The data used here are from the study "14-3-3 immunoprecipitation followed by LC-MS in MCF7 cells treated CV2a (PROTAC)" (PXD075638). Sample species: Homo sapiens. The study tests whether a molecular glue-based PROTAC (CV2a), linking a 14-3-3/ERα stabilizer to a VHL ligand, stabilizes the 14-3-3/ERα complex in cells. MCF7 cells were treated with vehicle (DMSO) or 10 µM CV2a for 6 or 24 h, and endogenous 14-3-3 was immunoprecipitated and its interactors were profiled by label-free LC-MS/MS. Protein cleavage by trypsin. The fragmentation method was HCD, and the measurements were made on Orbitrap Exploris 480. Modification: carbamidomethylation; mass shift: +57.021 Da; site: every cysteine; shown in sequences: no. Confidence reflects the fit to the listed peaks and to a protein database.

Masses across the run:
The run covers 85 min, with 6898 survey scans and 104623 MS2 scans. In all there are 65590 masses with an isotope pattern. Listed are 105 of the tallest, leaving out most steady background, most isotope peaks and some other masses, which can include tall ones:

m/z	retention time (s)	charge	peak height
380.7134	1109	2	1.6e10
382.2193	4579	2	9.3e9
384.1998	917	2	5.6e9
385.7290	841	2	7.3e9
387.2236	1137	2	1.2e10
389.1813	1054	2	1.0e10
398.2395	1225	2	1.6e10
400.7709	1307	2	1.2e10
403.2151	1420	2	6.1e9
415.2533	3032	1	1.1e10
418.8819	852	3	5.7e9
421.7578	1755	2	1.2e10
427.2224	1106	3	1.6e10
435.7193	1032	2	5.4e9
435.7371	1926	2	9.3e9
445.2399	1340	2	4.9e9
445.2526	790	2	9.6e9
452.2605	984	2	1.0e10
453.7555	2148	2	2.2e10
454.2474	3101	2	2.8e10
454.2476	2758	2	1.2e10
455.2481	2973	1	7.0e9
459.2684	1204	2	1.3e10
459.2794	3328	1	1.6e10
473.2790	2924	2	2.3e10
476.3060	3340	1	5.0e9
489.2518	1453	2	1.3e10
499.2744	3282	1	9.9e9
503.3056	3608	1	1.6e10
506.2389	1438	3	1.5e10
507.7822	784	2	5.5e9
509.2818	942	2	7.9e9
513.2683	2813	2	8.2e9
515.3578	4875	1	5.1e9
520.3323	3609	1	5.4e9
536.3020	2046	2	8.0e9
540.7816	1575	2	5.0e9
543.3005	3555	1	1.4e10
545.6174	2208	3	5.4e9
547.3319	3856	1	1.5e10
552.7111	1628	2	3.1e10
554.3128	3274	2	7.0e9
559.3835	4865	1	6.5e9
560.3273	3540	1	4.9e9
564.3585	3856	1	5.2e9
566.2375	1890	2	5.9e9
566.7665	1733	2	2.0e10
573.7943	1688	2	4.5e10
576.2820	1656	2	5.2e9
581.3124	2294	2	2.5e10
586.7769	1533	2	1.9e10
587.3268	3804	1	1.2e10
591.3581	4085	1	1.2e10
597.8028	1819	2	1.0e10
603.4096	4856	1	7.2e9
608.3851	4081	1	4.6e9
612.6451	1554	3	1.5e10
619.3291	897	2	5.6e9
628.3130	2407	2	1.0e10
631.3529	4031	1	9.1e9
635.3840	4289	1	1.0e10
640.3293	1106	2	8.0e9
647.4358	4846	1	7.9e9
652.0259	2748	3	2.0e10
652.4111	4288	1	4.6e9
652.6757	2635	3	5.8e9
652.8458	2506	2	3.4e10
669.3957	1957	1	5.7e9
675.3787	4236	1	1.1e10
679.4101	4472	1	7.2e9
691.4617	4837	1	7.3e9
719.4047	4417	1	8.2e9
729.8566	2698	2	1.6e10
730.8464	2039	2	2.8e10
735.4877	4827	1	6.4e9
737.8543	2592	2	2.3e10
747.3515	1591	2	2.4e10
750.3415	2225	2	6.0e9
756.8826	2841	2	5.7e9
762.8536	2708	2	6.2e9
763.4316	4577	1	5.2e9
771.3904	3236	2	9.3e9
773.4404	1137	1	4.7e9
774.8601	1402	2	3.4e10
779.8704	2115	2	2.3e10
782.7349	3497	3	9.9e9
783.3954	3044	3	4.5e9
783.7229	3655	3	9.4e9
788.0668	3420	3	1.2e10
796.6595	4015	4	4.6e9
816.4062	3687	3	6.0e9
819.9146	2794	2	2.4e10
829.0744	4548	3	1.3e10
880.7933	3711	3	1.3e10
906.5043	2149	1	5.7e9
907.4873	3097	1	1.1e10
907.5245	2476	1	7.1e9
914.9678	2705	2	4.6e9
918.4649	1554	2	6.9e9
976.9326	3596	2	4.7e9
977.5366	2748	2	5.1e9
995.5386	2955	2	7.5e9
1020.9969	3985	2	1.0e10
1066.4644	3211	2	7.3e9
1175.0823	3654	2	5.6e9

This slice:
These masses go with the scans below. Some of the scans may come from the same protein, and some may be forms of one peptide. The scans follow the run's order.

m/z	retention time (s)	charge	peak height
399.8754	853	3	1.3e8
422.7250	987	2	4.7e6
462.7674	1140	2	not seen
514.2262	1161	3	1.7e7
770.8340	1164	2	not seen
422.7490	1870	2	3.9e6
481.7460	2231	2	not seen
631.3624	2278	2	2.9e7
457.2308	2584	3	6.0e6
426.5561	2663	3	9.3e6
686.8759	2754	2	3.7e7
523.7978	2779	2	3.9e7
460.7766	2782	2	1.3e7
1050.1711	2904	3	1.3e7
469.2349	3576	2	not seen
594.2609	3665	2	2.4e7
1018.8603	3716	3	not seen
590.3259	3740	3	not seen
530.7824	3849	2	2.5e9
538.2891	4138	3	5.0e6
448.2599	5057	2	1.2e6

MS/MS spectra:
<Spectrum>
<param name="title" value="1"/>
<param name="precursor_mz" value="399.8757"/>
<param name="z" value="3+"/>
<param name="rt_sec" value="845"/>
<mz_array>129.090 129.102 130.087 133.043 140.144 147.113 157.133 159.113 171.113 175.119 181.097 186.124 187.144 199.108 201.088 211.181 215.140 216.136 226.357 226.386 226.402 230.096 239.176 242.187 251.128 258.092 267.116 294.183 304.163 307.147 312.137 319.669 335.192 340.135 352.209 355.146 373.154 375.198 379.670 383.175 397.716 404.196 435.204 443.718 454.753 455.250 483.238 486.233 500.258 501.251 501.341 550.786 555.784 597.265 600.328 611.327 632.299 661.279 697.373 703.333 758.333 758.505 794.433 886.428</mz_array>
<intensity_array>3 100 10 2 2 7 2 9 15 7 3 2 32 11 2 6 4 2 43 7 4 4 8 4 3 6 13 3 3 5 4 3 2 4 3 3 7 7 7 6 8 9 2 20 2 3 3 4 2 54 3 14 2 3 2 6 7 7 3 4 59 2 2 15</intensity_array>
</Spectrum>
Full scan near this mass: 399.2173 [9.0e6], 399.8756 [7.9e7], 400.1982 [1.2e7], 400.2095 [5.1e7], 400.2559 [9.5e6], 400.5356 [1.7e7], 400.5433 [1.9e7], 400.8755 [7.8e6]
Labelled peaks:
ion	m/z
y1	147.11
y2	307.15
y3	404.20
y4	501.25
y4++	251.13
y5	661.28
y6	758.33
y6++	379.67
y7	886.43
y7++	443.72
y8++	500.26
y9++	550.79
b2	199.11
b6	697.37
b7	794.43
b7++	397.72
y1-H2O	129.10
y1-NH3	130.09
y4-H2O	483.24
y7-NH3++	435.20
b2-H2O	181.10
b3-H2O	294.18
a2	171.11
internal TI-CO	187.14
internal TI	215.14
internal PC-CO	230.10
internal IK	242.19
internal PC	258.09
internal PCP	355.15
C(cam) immonium	133.04
Candidates: {"PTIKPCPPCK": "99%"}

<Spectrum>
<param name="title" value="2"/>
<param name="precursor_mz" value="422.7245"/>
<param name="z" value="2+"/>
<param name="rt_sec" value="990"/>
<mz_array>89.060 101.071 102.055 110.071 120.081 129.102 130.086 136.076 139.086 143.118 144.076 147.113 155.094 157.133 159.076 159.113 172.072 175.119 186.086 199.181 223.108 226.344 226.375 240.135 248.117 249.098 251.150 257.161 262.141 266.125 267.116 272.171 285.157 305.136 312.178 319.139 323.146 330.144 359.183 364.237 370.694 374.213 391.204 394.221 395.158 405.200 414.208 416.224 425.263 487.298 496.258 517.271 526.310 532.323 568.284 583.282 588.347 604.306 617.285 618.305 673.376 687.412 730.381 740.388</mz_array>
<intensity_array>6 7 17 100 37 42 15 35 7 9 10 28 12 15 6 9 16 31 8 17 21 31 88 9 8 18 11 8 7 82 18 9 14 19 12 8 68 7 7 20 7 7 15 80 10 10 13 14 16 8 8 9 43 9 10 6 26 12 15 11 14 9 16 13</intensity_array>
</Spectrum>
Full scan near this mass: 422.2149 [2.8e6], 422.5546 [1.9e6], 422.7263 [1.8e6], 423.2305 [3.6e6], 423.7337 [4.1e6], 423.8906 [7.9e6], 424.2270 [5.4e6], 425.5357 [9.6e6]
Labelled peaks:
ion	m/z
y1	175.12
y2	312.18
y3	425.26
y4	526.31
y5	673.38
b2	172.07
b3	319.14
a2	144.08
p-NH3++	414.21
H immonium	110.07
F immonium	120.08
Candidates: {"NGFTLHR": "98%"}
From: F-box/SPRY domain-containing protein 1 (FBXO45, P0C2W1)

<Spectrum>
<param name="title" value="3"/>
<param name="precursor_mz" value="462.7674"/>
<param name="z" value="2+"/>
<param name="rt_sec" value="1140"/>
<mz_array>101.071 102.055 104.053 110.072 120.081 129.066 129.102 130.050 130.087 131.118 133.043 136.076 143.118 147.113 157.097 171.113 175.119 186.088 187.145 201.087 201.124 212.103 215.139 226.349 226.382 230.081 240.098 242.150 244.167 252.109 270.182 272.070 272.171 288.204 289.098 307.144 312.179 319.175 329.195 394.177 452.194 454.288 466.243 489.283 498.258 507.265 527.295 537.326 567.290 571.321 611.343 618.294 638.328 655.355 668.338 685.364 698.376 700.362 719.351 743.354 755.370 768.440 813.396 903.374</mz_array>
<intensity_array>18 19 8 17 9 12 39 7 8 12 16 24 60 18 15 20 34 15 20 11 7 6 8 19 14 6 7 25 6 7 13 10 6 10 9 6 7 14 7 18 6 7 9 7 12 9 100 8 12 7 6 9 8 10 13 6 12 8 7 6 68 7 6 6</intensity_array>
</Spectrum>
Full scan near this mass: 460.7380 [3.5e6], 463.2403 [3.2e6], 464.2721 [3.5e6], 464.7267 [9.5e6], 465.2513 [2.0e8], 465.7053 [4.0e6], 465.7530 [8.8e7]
Labelled peaks:
ion	m/z
y1	175.12
y5	527.30
y6	655.36
y7	768.44
b2	157.10
b3	270.18
y6-NH3	638.33
y6-H2O++	319.18
a2	129.10
Q immonium	101.07
Candidates: {"GVLQPAPSR": "99%"}
From: Microtubule-associated serine/threonine-protein kinase 2 (MAST2, Q6P0Q8)

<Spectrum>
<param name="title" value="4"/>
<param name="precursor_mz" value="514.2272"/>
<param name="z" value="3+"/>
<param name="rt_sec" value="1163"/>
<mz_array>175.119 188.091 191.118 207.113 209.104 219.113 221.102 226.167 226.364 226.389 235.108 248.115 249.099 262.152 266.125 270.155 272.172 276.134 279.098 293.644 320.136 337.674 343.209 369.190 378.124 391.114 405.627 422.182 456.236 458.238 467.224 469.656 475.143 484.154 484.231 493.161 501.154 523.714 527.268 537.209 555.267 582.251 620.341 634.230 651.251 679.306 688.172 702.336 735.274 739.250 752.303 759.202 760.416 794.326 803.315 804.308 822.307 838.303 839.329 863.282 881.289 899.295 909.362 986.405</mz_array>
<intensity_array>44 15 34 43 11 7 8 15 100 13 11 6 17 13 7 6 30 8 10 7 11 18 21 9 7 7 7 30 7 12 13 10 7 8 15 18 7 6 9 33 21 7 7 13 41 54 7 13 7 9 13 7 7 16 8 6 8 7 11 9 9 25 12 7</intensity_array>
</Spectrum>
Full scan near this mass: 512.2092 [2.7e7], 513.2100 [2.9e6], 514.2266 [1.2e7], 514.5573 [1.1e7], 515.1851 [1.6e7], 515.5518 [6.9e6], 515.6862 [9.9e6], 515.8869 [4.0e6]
Labelled peaks:
ion	m/z
y1	175.12
y2	262.15
y3	422.18
y4	537.21
y5	651.25
y6	752.30
y7	839.33
y8	986.41
b2	219.11
b4	484.23
b5	555.27
b6	702.34
y5-NH3	634.23
y6-NH3	735.27
y7-NH3	822.31
a2	191.12
a4	456.24
Candidates: {"AFQHAFSTNDCSR": "99%"}
From: F-box/SPRY domain-containing protein 1 (FBXO45, P0C2W1)

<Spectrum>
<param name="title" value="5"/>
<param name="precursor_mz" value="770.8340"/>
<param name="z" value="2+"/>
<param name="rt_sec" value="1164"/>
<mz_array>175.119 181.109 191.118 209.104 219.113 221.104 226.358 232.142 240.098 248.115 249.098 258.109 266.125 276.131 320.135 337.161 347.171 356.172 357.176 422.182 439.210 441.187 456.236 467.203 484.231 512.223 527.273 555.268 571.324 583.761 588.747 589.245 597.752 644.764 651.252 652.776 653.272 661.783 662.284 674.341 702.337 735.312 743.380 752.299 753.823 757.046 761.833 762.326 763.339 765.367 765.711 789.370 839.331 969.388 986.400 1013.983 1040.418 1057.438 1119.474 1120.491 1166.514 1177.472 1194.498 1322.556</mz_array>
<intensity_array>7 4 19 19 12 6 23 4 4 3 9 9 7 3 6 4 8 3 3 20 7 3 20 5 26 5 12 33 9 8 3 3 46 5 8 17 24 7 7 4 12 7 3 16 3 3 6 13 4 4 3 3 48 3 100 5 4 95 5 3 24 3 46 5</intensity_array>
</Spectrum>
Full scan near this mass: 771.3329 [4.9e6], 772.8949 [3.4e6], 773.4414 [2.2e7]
The same neutral mass as scan 4, at another charge and at about the same time. Shared peaks include that scan's b5, b6, y1, y3, y5, y6, y7 and y8.
Labelled peaks:
ion	m/z
y1	175.12
y3	422.18
y5	651.25
y6	752.30
y7	839.33
y8	986.40
y9	1057.44
y10	1194.50
y10++	597.75
y11	1322.56
y11++	661.78
y12++	735.31
b2	219.11
b3	347.17
b4	484.23
b5	555.27
b6	702.34
b7	789.37
y9-NH3	1040.42
y10-NH3	1177.47
y10-H2O++	588.75
y11-H2O++	652.78
y11-NH3++	653.27
b4-NH3	467.20
a2	191.12
a4	456.24
a5	527.27
a6	674.34
p-H2O++	761.83
p-NH3++	762.33
internal HA-CO	181.11
internal HA	209.10
internal QH	266.13
internal QHA	337.16
internal HAF	356.17
y10-H2O++ isotope	589.25
y11++ isotope	662.28
Candidates: {"AFQHAFSTNDCSR": "99%"}
From: F-box/SPRY domain-containing protein 1 (FBXO45, P0C2W1)

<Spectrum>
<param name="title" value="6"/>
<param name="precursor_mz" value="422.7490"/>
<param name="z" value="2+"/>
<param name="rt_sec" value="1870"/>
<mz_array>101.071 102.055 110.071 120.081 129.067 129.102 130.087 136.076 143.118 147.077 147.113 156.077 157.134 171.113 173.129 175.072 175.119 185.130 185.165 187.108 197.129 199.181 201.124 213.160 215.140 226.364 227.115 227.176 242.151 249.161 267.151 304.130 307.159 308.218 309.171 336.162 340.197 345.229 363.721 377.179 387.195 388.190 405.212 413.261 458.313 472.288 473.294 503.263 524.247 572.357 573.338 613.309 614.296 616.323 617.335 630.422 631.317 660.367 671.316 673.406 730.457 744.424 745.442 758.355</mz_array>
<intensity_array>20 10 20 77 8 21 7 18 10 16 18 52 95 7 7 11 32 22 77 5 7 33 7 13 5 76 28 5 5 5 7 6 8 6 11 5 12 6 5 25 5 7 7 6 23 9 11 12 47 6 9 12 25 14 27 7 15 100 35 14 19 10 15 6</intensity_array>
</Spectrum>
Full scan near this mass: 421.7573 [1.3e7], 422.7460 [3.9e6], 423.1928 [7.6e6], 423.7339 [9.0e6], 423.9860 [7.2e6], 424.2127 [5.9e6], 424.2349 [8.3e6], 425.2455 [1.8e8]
Labelled peaks:
ion	m/z
y1	175.12
y3	345.23
y4	458.31
y5	573.34
y6	660.37
b2	185.13
b4	387.20
a2	157.13
Candidates: {"AISDLAVR": "99%"}
From: Microtubule-associated serine/threonine-protein kinase 2 (MAST2, Q6P0Q8)

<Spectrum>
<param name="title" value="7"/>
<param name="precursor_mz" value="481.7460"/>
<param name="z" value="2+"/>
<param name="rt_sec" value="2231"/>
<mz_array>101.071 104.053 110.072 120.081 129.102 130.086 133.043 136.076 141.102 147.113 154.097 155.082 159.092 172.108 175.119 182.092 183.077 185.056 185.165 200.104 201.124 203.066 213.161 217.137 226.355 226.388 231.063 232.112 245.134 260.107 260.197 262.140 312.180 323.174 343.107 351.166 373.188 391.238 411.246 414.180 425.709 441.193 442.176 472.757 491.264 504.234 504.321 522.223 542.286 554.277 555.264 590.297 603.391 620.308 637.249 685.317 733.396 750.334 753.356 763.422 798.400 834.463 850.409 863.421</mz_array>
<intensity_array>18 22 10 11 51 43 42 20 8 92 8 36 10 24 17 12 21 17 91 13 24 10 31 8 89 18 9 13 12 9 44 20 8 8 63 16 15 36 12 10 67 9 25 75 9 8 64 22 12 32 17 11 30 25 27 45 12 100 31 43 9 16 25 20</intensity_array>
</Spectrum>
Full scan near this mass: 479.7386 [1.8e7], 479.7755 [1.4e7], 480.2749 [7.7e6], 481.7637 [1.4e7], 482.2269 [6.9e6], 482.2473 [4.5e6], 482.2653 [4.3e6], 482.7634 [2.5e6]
Labelled peaks:
ion	m/z
y1	147.11
y2	262.14
y4	522.22
y5	637.25
y6	750.33
y7	863.42
b2	213.16
y1-H2O	129.10
y1-NH3	130.09
a2	185.17
M immonium	104.05
Candidates: {"VILDMEDK": "99%"}
From: F-box/SPRY domain-containing protein 1 (FBXO45, P0C2W1)
Probably mixed in: QACVLMIK, charge 2, m/z 481.76; its peaks: b2 200.10, y2 260.20, y3 391.24, y4 504.32, y5 603.39, y6 763.42, y7 834.46

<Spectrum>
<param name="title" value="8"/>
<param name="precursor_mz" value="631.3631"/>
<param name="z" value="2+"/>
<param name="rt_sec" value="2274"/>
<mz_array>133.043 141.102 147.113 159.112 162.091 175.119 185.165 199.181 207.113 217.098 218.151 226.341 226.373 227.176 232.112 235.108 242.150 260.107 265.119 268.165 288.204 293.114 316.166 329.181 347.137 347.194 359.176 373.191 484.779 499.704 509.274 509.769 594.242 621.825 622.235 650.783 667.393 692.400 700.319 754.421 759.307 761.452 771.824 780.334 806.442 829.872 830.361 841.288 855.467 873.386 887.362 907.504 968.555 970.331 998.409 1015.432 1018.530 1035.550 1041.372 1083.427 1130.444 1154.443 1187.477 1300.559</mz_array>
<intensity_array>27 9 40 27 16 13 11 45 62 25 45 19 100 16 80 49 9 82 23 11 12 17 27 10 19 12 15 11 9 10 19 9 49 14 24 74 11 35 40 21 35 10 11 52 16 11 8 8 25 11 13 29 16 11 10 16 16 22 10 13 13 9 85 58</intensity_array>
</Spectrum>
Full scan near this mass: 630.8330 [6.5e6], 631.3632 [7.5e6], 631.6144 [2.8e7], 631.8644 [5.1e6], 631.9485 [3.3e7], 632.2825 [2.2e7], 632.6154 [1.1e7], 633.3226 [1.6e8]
Labelled peaks:
ion	m/z
y1	147.11
y2	218.15
y6	692.40
y7	806.44
y9	1035.55
b2	227.18
y9-NH3	1018.53
y9-H2O++	509.27
y9-NH3++	509.77
a2	199.18
Candidates: {"LLQTNPTYLAK": "99%"}
From: Ras GTPase-activating-like protein IQGAP1 (IQGAP1, P46940)

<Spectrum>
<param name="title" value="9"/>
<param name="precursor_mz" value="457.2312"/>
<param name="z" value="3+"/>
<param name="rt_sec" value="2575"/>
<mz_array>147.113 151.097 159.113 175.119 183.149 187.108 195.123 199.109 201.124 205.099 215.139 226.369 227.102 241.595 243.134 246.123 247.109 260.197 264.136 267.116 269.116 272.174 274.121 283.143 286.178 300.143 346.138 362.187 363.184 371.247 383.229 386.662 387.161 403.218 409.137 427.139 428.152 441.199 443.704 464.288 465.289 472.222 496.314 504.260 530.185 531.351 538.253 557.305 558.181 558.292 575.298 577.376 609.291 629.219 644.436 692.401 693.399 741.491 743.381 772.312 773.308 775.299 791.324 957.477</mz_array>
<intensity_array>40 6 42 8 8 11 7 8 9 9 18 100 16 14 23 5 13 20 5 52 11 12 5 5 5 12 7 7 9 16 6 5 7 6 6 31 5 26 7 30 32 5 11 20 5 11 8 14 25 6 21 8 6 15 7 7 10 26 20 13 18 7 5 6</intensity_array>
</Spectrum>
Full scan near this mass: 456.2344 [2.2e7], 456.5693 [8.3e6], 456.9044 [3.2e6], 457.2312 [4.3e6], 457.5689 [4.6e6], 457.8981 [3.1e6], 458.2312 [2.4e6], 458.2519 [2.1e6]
Labelled peaks:
ion	m/z
y1	175.12
y2	272.17
y3	403.22
y4	504.26
y5	575.30
y7	743.38
y9	957.48
b2	187.11
b6-H2O	609.29
a2	159.11
Candidates: {"SVPEVDPAATMPR": "99%"}
From: TOM1-like protein 2 (TOM1L2, Q6ZVM7)
Probably mixed in: HECMAPLTALVK, charge 3, m/z 457.24; its peaks: y1 147.11, b3 427.14, y5 531.35, b4 558.18, b5 629.22, y6 644.44, y7 741.49

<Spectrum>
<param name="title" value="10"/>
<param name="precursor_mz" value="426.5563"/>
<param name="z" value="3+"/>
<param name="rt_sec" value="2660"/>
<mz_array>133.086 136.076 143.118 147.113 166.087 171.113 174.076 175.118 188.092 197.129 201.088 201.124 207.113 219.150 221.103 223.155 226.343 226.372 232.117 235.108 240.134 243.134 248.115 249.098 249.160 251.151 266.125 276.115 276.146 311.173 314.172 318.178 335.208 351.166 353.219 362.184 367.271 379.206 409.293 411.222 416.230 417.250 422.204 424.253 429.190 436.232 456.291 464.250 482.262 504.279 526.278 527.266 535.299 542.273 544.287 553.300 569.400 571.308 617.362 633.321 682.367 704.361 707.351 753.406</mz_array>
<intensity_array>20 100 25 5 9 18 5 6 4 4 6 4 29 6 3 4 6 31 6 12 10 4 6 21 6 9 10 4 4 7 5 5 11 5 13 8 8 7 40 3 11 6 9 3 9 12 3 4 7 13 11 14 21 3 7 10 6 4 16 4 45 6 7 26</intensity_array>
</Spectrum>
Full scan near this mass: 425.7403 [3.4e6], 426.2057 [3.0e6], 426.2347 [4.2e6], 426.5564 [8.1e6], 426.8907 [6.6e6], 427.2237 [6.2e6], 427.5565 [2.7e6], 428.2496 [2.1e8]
Labelled peaks:
ion	m/z
y1	166.09
y3	416.23
y4	544.29
y5	707.35
b5	571.31
y4-H2O	526.28
y4-NH3	527.27
b2-H2O	240.13
b3-H2O	353.22
b4-H2O	482.26
b5-H2O	553.30
internal LEA	314.17
internal QHL	379.21
internal YQH	429.19
internal YQHL	542.27
Y immonium	136.08
Candidates: {"EKLEAYQHLF": "85%"}
From: Ras GTPase-activating-like protein IQGAP1 (IQGAP1, P46940)

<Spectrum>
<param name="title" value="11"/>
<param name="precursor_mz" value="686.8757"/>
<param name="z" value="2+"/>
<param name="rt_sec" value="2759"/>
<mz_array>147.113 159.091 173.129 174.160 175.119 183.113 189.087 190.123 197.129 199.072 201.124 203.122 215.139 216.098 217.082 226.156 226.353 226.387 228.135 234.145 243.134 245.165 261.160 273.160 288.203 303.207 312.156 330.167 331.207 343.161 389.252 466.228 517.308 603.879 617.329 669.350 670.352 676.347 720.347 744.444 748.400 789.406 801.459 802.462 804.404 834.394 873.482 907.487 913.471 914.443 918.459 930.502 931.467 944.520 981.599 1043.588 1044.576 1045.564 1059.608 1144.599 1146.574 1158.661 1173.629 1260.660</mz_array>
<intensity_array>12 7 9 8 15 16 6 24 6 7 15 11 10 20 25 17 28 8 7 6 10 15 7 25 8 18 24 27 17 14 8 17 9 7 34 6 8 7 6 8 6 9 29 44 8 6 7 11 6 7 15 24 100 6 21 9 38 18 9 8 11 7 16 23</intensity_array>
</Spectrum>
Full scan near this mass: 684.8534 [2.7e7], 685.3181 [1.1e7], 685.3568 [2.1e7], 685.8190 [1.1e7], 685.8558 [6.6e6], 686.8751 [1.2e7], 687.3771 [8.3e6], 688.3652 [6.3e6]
Labelled peaks:
ion	m/z
y1	175.12
y2	288.20
y3	389.25
y4	517.31
y6	744.44
y7	801.46
y8	930.50
y9	1043.59
b2	201.12
b3	330.17
y8-NH3	913.47
b2-H2O	183.11
b3-H2O	312.16
a2	173.13
Candidates: {"ISELEGNLQTLR": "99%"}
From: Neurabin-2 (PPP1R9B, Q96SB3)

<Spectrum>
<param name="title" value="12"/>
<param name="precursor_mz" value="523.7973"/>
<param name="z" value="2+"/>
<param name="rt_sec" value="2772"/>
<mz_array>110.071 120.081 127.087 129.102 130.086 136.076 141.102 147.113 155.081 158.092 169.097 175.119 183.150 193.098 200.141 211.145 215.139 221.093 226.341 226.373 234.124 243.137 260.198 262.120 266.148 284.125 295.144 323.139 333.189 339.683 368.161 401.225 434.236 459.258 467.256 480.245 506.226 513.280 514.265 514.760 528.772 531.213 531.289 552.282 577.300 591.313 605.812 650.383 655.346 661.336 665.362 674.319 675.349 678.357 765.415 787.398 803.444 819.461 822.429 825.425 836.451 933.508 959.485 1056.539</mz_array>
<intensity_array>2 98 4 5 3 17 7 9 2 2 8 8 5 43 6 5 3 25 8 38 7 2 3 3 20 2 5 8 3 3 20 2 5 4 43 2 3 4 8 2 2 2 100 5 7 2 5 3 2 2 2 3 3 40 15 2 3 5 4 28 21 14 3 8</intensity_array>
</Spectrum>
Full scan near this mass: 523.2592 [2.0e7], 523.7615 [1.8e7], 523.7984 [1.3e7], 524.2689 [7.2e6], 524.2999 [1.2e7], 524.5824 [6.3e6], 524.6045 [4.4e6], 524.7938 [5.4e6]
Labelled peaks:
ion	m/z
y1	147.11
y2	260.20
y6	650.38
y7	765.42
y8	836.45
y9	933.51
y9++	467.26
b2	211.15
b8	787.40
y1-H2O	129.10
y1-NH3	130.09
b5-H2O	480.25
a2	183.15
internal PAD	284.13
F immonium	120.08
Candidates: {"IPADTFAALK": "99%"}
From: Ras GTPase-activating-like protein IQGAP1 (IQGAP1, P46940)
Probably mixed in: GYFFPTSAR, charge 2, m/z 523.26; its peaks: y1 175.12, b2 221.09, y3 333.19, b3 368.16, y4 434.24, y5 531.29, y6 678.36, y7 825.43

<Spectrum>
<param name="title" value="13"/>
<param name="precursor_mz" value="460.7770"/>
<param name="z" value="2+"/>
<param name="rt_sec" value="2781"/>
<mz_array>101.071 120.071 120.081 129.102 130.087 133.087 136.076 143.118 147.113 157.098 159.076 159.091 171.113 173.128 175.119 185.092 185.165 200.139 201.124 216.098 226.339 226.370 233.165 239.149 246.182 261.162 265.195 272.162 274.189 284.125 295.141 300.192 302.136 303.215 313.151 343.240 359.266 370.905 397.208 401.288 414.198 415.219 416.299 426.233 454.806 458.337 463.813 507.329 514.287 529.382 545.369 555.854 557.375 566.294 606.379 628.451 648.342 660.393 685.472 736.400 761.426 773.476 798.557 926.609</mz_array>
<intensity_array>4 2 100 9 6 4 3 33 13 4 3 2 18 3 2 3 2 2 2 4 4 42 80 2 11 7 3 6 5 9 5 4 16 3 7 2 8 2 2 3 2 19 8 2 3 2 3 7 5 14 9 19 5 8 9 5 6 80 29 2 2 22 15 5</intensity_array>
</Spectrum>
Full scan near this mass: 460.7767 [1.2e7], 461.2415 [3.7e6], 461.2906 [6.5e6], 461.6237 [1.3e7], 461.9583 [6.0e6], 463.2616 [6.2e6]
Labelled peaks:
ion	m/z
y1	147.11
y2	246.18
y3	359.27
y4	458.34
y5	545.37
y6	660.39
y7	773.48
b2	261.16
y1-H2O	129.10
y1-NH3	130.09
a2	233.17
internal DSV-H2O	284.13
internal SVL	300.19
internal DSV	302.14
internal IDSV	415.22
F immonium	120.08
Candidates: {"FIDSVLVK": "99%"}
From: TOM1-like protein 2 (TOM1L2, Q6ZVM7)

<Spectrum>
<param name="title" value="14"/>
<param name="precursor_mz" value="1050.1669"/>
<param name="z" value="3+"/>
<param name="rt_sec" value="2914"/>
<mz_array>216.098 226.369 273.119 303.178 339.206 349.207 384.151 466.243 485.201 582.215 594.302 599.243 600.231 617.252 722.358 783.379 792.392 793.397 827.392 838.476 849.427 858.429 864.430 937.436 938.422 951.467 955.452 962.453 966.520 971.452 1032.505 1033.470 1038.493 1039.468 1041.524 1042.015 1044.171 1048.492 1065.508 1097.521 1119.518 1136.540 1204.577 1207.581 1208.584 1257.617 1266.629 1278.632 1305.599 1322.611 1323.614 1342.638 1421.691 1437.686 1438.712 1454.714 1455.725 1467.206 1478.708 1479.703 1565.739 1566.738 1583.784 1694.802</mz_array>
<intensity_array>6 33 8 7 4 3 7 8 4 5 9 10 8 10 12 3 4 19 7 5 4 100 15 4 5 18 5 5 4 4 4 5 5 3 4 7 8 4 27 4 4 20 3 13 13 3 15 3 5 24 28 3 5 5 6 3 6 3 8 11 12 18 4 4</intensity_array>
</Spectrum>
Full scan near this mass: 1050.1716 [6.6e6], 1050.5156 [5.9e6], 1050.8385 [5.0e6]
Labelled peaks:
ion	m/z
y2	303.18
y3	466.24
y4	594.30
y5	722.36
y6	793.40
y7	864.43
y8	951.47
y9	1065.51
y10	1136.54
y11	1207.58
y12	1322.61
y13	1421.69
y14	1478.71
y15	1565.74
y15++	783.38
y16	1694.80
y19++	1033.47
y20++	1097.52
y23++	1266.63
y26++	1438.71
y27++	1467.21
b2	216.10
b3	273.12
b6	617.25
b8	827.39
b9	955.45
b13	1454.71
b14	1583.78
b14++	792.39
b18++	971.45
y9-NH3	1048.49
y10-NH3	1119.52
y12-NH3	1305.60
y23-H2O++	1257.62
b4-NH3	384.15
b5-NH3	485.20
b6-H2O	599.24
b6-NH3	600.23
b9-H2O	937.44
b9-NH3	938.42
b12-H2O	1323.61
b13-NH3	1437.69
b14-NH3	1566.74
b18-H2O++	962.45
p-H2O+++	1044.17
internal PLQ	339.21
y11 isotope	1208.58
b13 isotope	1455.73
y14 isotope	1479.70
Candidates: {"QSGQTDPLQKEELQ[Deamidated]SGVDAANSAAQQYQR": "98%"}
From: Ras GTPase-activating-like protein IQGAP1 (IQGAP1, P46940)

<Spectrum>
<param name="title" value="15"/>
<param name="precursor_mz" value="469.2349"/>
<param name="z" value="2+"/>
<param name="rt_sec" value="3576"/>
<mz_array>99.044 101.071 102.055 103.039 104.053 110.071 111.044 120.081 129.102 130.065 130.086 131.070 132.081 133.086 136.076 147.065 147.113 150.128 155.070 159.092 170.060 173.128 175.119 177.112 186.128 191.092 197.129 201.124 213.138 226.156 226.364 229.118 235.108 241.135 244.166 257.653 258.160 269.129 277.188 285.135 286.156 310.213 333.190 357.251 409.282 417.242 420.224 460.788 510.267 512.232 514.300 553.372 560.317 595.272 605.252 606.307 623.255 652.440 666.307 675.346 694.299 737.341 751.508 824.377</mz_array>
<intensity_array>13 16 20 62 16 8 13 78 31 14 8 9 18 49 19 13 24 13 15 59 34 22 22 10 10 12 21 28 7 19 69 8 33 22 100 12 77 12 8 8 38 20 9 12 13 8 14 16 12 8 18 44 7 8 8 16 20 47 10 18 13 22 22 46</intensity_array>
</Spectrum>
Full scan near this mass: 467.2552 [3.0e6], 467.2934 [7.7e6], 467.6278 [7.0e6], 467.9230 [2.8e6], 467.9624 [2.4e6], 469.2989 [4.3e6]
Labelled peaks:
ion	m/z
y1	147.11
y2	333.19
y3	420.22
y4	606.31
y5	737.34
y6	824.38
b2	201.12
y1-H2O	129.10
y1-NH3	130.09
a2	173.13
M immonium	104.05
W immonium	159.09
Candidates: {"LSMWSWK": "99%"}
From: Microtubule-associated serine/threonine-protein kinase 2 (MAST2, Q6P0Q8)

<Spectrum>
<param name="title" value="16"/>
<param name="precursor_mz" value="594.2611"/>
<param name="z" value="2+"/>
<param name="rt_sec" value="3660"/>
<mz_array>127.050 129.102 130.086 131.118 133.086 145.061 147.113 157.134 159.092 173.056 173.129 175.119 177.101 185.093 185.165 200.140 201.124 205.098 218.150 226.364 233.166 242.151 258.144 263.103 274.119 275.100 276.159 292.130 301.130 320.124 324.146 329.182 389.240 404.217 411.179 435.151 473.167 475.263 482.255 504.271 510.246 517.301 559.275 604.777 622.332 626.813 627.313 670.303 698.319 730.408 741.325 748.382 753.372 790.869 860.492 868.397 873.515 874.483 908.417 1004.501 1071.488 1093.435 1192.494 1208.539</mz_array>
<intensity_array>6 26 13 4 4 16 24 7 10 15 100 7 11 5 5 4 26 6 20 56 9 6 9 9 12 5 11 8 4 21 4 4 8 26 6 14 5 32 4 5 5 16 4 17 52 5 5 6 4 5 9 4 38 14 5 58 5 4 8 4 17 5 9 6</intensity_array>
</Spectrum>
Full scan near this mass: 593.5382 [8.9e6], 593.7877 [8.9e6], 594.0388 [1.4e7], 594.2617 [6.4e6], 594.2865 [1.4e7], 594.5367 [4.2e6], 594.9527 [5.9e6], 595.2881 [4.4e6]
Labelled peaks:
ion	m/z
y1	175.12
y4	475.26
y5	622.33
y6	753.37
y7	868.40
b2	173.06
b3	320.12
b4	435.15
a2	145.06
a3	292.13
Candidates: {"DGFDMFAQTR": "99%"}
From: TOM1-like protein 2 (TOM1L2, Q6ZVM7)
Probably mixed in: SLVSWHYCMIDIEK, charge 3, m/z 594.29; its peaks: y1 147.11, b2 201.12, y3 389.24, y4 504.27, y7 908.42, y8 1071.49, y9 1208.54

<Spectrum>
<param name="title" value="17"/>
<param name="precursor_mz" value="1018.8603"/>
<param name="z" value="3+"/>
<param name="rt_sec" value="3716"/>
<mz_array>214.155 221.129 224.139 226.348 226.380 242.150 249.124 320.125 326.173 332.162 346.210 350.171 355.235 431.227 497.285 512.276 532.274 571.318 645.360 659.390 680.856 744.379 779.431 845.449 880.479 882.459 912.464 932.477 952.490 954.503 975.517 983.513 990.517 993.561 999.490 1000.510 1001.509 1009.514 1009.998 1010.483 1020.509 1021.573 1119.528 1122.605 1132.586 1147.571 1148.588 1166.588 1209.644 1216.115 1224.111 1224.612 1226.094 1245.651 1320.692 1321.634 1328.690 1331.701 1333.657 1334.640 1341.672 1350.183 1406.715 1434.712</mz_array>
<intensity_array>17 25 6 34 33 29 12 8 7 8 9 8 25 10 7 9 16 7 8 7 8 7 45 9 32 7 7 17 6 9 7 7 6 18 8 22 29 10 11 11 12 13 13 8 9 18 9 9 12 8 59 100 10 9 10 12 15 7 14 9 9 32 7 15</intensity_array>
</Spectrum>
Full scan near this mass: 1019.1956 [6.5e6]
Labelled peaks:
ion	m/z
y6	659.39
y8	845.45
y9	932.48
y11	1147.57
y12	1333.66
y13	1434.71
y26++	1350.18
y27++	1406.72
b2	242.15
b3	355.24
y5-NH3	571.32
y10-H2O	1001.51
y26-NH3++	1341.67
b2-H2O	224.14
b11-NH3	1132.59
b19-NH3++	1009.51
b24-H2O++	1224.61
a2	214.16
Candidates: {"QLLPLSSSVHSSVGQVTWQSSGEASNLVR with an M+1 precursor": "90%"}
From: Microtubule-associated serine/threonine-protein kinase 2 (MAST2, Q6P0Q8)

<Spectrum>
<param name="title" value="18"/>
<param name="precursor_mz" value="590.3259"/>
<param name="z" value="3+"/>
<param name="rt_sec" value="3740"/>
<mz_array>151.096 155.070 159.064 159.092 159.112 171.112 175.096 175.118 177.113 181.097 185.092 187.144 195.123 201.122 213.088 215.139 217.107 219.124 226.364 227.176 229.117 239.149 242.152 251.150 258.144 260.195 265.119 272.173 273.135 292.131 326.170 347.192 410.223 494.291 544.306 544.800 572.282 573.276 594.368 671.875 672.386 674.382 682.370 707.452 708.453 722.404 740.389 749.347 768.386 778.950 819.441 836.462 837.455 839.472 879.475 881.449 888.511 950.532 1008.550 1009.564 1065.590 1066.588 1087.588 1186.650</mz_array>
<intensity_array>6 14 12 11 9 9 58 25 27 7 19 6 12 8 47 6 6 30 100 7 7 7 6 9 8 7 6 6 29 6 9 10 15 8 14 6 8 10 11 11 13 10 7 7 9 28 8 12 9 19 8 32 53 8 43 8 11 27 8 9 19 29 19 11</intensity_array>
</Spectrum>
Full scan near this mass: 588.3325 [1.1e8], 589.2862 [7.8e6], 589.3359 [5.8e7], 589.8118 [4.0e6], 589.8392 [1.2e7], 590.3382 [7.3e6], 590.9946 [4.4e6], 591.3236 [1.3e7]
Labelled peaks:
ion	m/z
y1	175.12
y5	674.38
y6	837.46
y7	950.53
y8	1087.59
y8++	544.31
y9	1186.65
y11++	671.88
y12++	722.40
y13++	778.95
y14++	836.46
b2	213.09
b3	326.17
b7	682.37
b8	819.44
b8++	410.22
a2	185.09
internal TGV	258.14
Candidates: {"PDLTGVVHIYEELKR": "99%"}
From: TOM1-like protein 2 (TOM1L2, Q6ZVM7)

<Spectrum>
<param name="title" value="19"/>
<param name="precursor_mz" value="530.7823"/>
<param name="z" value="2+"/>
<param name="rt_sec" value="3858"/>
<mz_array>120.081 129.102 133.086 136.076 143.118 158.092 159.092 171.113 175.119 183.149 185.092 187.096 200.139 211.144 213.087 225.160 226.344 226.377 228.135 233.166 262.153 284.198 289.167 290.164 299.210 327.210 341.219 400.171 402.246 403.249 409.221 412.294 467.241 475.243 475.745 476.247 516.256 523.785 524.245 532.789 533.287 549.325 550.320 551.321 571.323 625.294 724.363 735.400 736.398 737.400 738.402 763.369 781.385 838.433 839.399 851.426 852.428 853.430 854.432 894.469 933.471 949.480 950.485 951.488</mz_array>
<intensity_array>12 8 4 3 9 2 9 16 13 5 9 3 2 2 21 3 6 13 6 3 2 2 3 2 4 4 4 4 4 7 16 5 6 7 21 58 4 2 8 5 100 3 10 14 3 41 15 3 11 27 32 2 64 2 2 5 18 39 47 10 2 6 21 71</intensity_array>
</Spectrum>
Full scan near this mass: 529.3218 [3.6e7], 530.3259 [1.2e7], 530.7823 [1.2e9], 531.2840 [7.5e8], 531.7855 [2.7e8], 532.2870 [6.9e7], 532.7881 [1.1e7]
Labelled peaks:
ion	m/z
y1	175.12
y2	262.15
y3	409.22
y4	524.25
b2	200.14
y1-NH3	158.09
b7-H2O	781.39
F immonium	120.08
Candidates: {"KAIHSDFSR": "70%", "IPDWFLNR": "10%"}
From: Katanin-interacting protein (KATNIP, O60303), if the peptide is right

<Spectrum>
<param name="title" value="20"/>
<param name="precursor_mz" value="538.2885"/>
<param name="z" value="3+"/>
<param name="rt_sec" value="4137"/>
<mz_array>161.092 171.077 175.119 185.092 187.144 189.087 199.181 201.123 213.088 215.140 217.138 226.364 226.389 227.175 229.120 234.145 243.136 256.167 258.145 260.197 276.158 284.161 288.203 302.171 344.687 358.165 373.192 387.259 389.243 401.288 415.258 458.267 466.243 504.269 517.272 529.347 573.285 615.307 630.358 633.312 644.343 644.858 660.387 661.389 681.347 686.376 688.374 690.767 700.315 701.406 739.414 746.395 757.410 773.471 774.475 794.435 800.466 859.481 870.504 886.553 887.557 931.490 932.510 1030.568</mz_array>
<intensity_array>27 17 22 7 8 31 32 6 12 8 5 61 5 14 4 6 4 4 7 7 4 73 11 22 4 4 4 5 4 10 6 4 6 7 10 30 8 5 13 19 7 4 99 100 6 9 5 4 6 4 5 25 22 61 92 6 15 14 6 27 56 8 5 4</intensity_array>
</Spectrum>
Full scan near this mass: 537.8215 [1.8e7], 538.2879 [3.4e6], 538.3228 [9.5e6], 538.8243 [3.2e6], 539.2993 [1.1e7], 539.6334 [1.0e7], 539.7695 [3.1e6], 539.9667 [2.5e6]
Against scan 18, the neutral mass is about 156.11 Da lighter. Shared peaks include that scan's b2. Moved by the same mass, divided by the ion's charge: scan 18's y6 to 681.35 (y5 here), y7 to 794.44 (y6 here), y8 to 931.49 (y7 here), y8++ to 466.24 (y7++ here), y12++ to 644.34 (y11++ here).
Labelled peaks:
ion	m/z
y2	260.20
y3	389.24
y5	681.35
y6	794.44
y7	931.49
y7++	466.24
y8	1030.57
y11++	644.34
b2	213.09
b9	932.51
a2	185.09
Candidates: {"PDLTGVVHIYEELK": "70%"}
From: TOM1-like protein 2 (TOM1L2, Q6ZVM7), if the peptide is right

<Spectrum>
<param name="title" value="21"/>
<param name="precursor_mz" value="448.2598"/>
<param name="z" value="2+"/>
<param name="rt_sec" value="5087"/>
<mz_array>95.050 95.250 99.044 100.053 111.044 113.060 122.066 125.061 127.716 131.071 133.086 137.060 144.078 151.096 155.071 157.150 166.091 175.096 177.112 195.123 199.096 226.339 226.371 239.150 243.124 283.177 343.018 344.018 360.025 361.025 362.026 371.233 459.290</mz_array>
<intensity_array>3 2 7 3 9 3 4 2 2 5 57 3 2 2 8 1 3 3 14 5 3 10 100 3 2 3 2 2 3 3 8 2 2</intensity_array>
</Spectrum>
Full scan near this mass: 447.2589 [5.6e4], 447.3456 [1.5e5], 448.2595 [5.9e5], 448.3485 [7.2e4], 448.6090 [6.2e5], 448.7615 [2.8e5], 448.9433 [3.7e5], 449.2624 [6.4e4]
Labelled peaks: no ion series assigned
Candidates: none found

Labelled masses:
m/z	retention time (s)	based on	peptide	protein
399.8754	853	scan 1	PTIKPCPPCK	-
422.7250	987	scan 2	NGFTLHR	FBXO45
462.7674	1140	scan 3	GVLQPAPSR	MAST2
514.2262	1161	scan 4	AFQHAFSTNDCSR	FBXO45
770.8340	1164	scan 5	AFQHAFSTNDCSR	FBXO45
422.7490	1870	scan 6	AISDLAVR	MAST2
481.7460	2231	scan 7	VILDMEDK	FBXO45
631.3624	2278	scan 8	LLQTNPTYLAK	IQGAP1
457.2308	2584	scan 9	SVPEVDPAATMPR	TOM1L2
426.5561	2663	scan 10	EKLEAYQHLF	IQGAP1
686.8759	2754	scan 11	ISELEGNLQTLR	PPP1R9B
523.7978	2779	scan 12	IPADTFAALK	IQGAP1
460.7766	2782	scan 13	FIDSVLVK	TOM1L2
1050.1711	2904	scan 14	QSGQTDPLQKEELQ[Deamidated]SGVDAANSAAQQYQR	IQGAP1
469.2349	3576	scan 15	LSMWSWK	MAST2
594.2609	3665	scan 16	DGFDMFAQTR	TOM1L2
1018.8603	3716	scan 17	QLLPLSSSVHSSVGQVTWQSSGEASNLVR with an M+1 precursor	MAST2
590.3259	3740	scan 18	PDLTGVVHIYEELKR	TOM1L2
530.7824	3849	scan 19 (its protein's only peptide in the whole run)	KAIHSDFSR (uncertain)	KATNIP, if the peptide is right (rests on one peptide)
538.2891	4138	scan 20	PDLTGVVHIYEELK (uncertain)	TOM1L2, if the peptide is right
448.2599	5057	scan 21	unassigned	-

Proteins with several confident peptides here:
- Scans 2, 4, 5 and 7: 3 peptides of F-box/SPRY domain-containing protein 1 (FBXO45, P0C2W1). These scans cover residues 109-121, 128-134 and 232-239 of its 286 residues.
- Scans 3, 6, 15 and 17: 4 peptides of Microtubule-associated serine/threonine-protein kinase 2 (MAST2, Q6P0Q8). These scans cover residues 111-139, 1017-1024, 1468-1476 and 1653-1659 of its 1798 residues.
- Scans 8, 10, 12 and 14: 4 peptides of Ras GTPase-activating-like protein IQGAP1 (IQGAP1, P46940). These scans cover residues 232-241, 359-387, 967-976 and 978-988 of its 1657 residues.
- Scans 9, 13, 16 and 18: 4 peptides of TOM1-like protein 2 (TOM1L2, Q6ZVM7). These scans cover residues 94-101, 132-146, 168-180 and 382-391 of its 507 residues. Scan 20 may belong here too.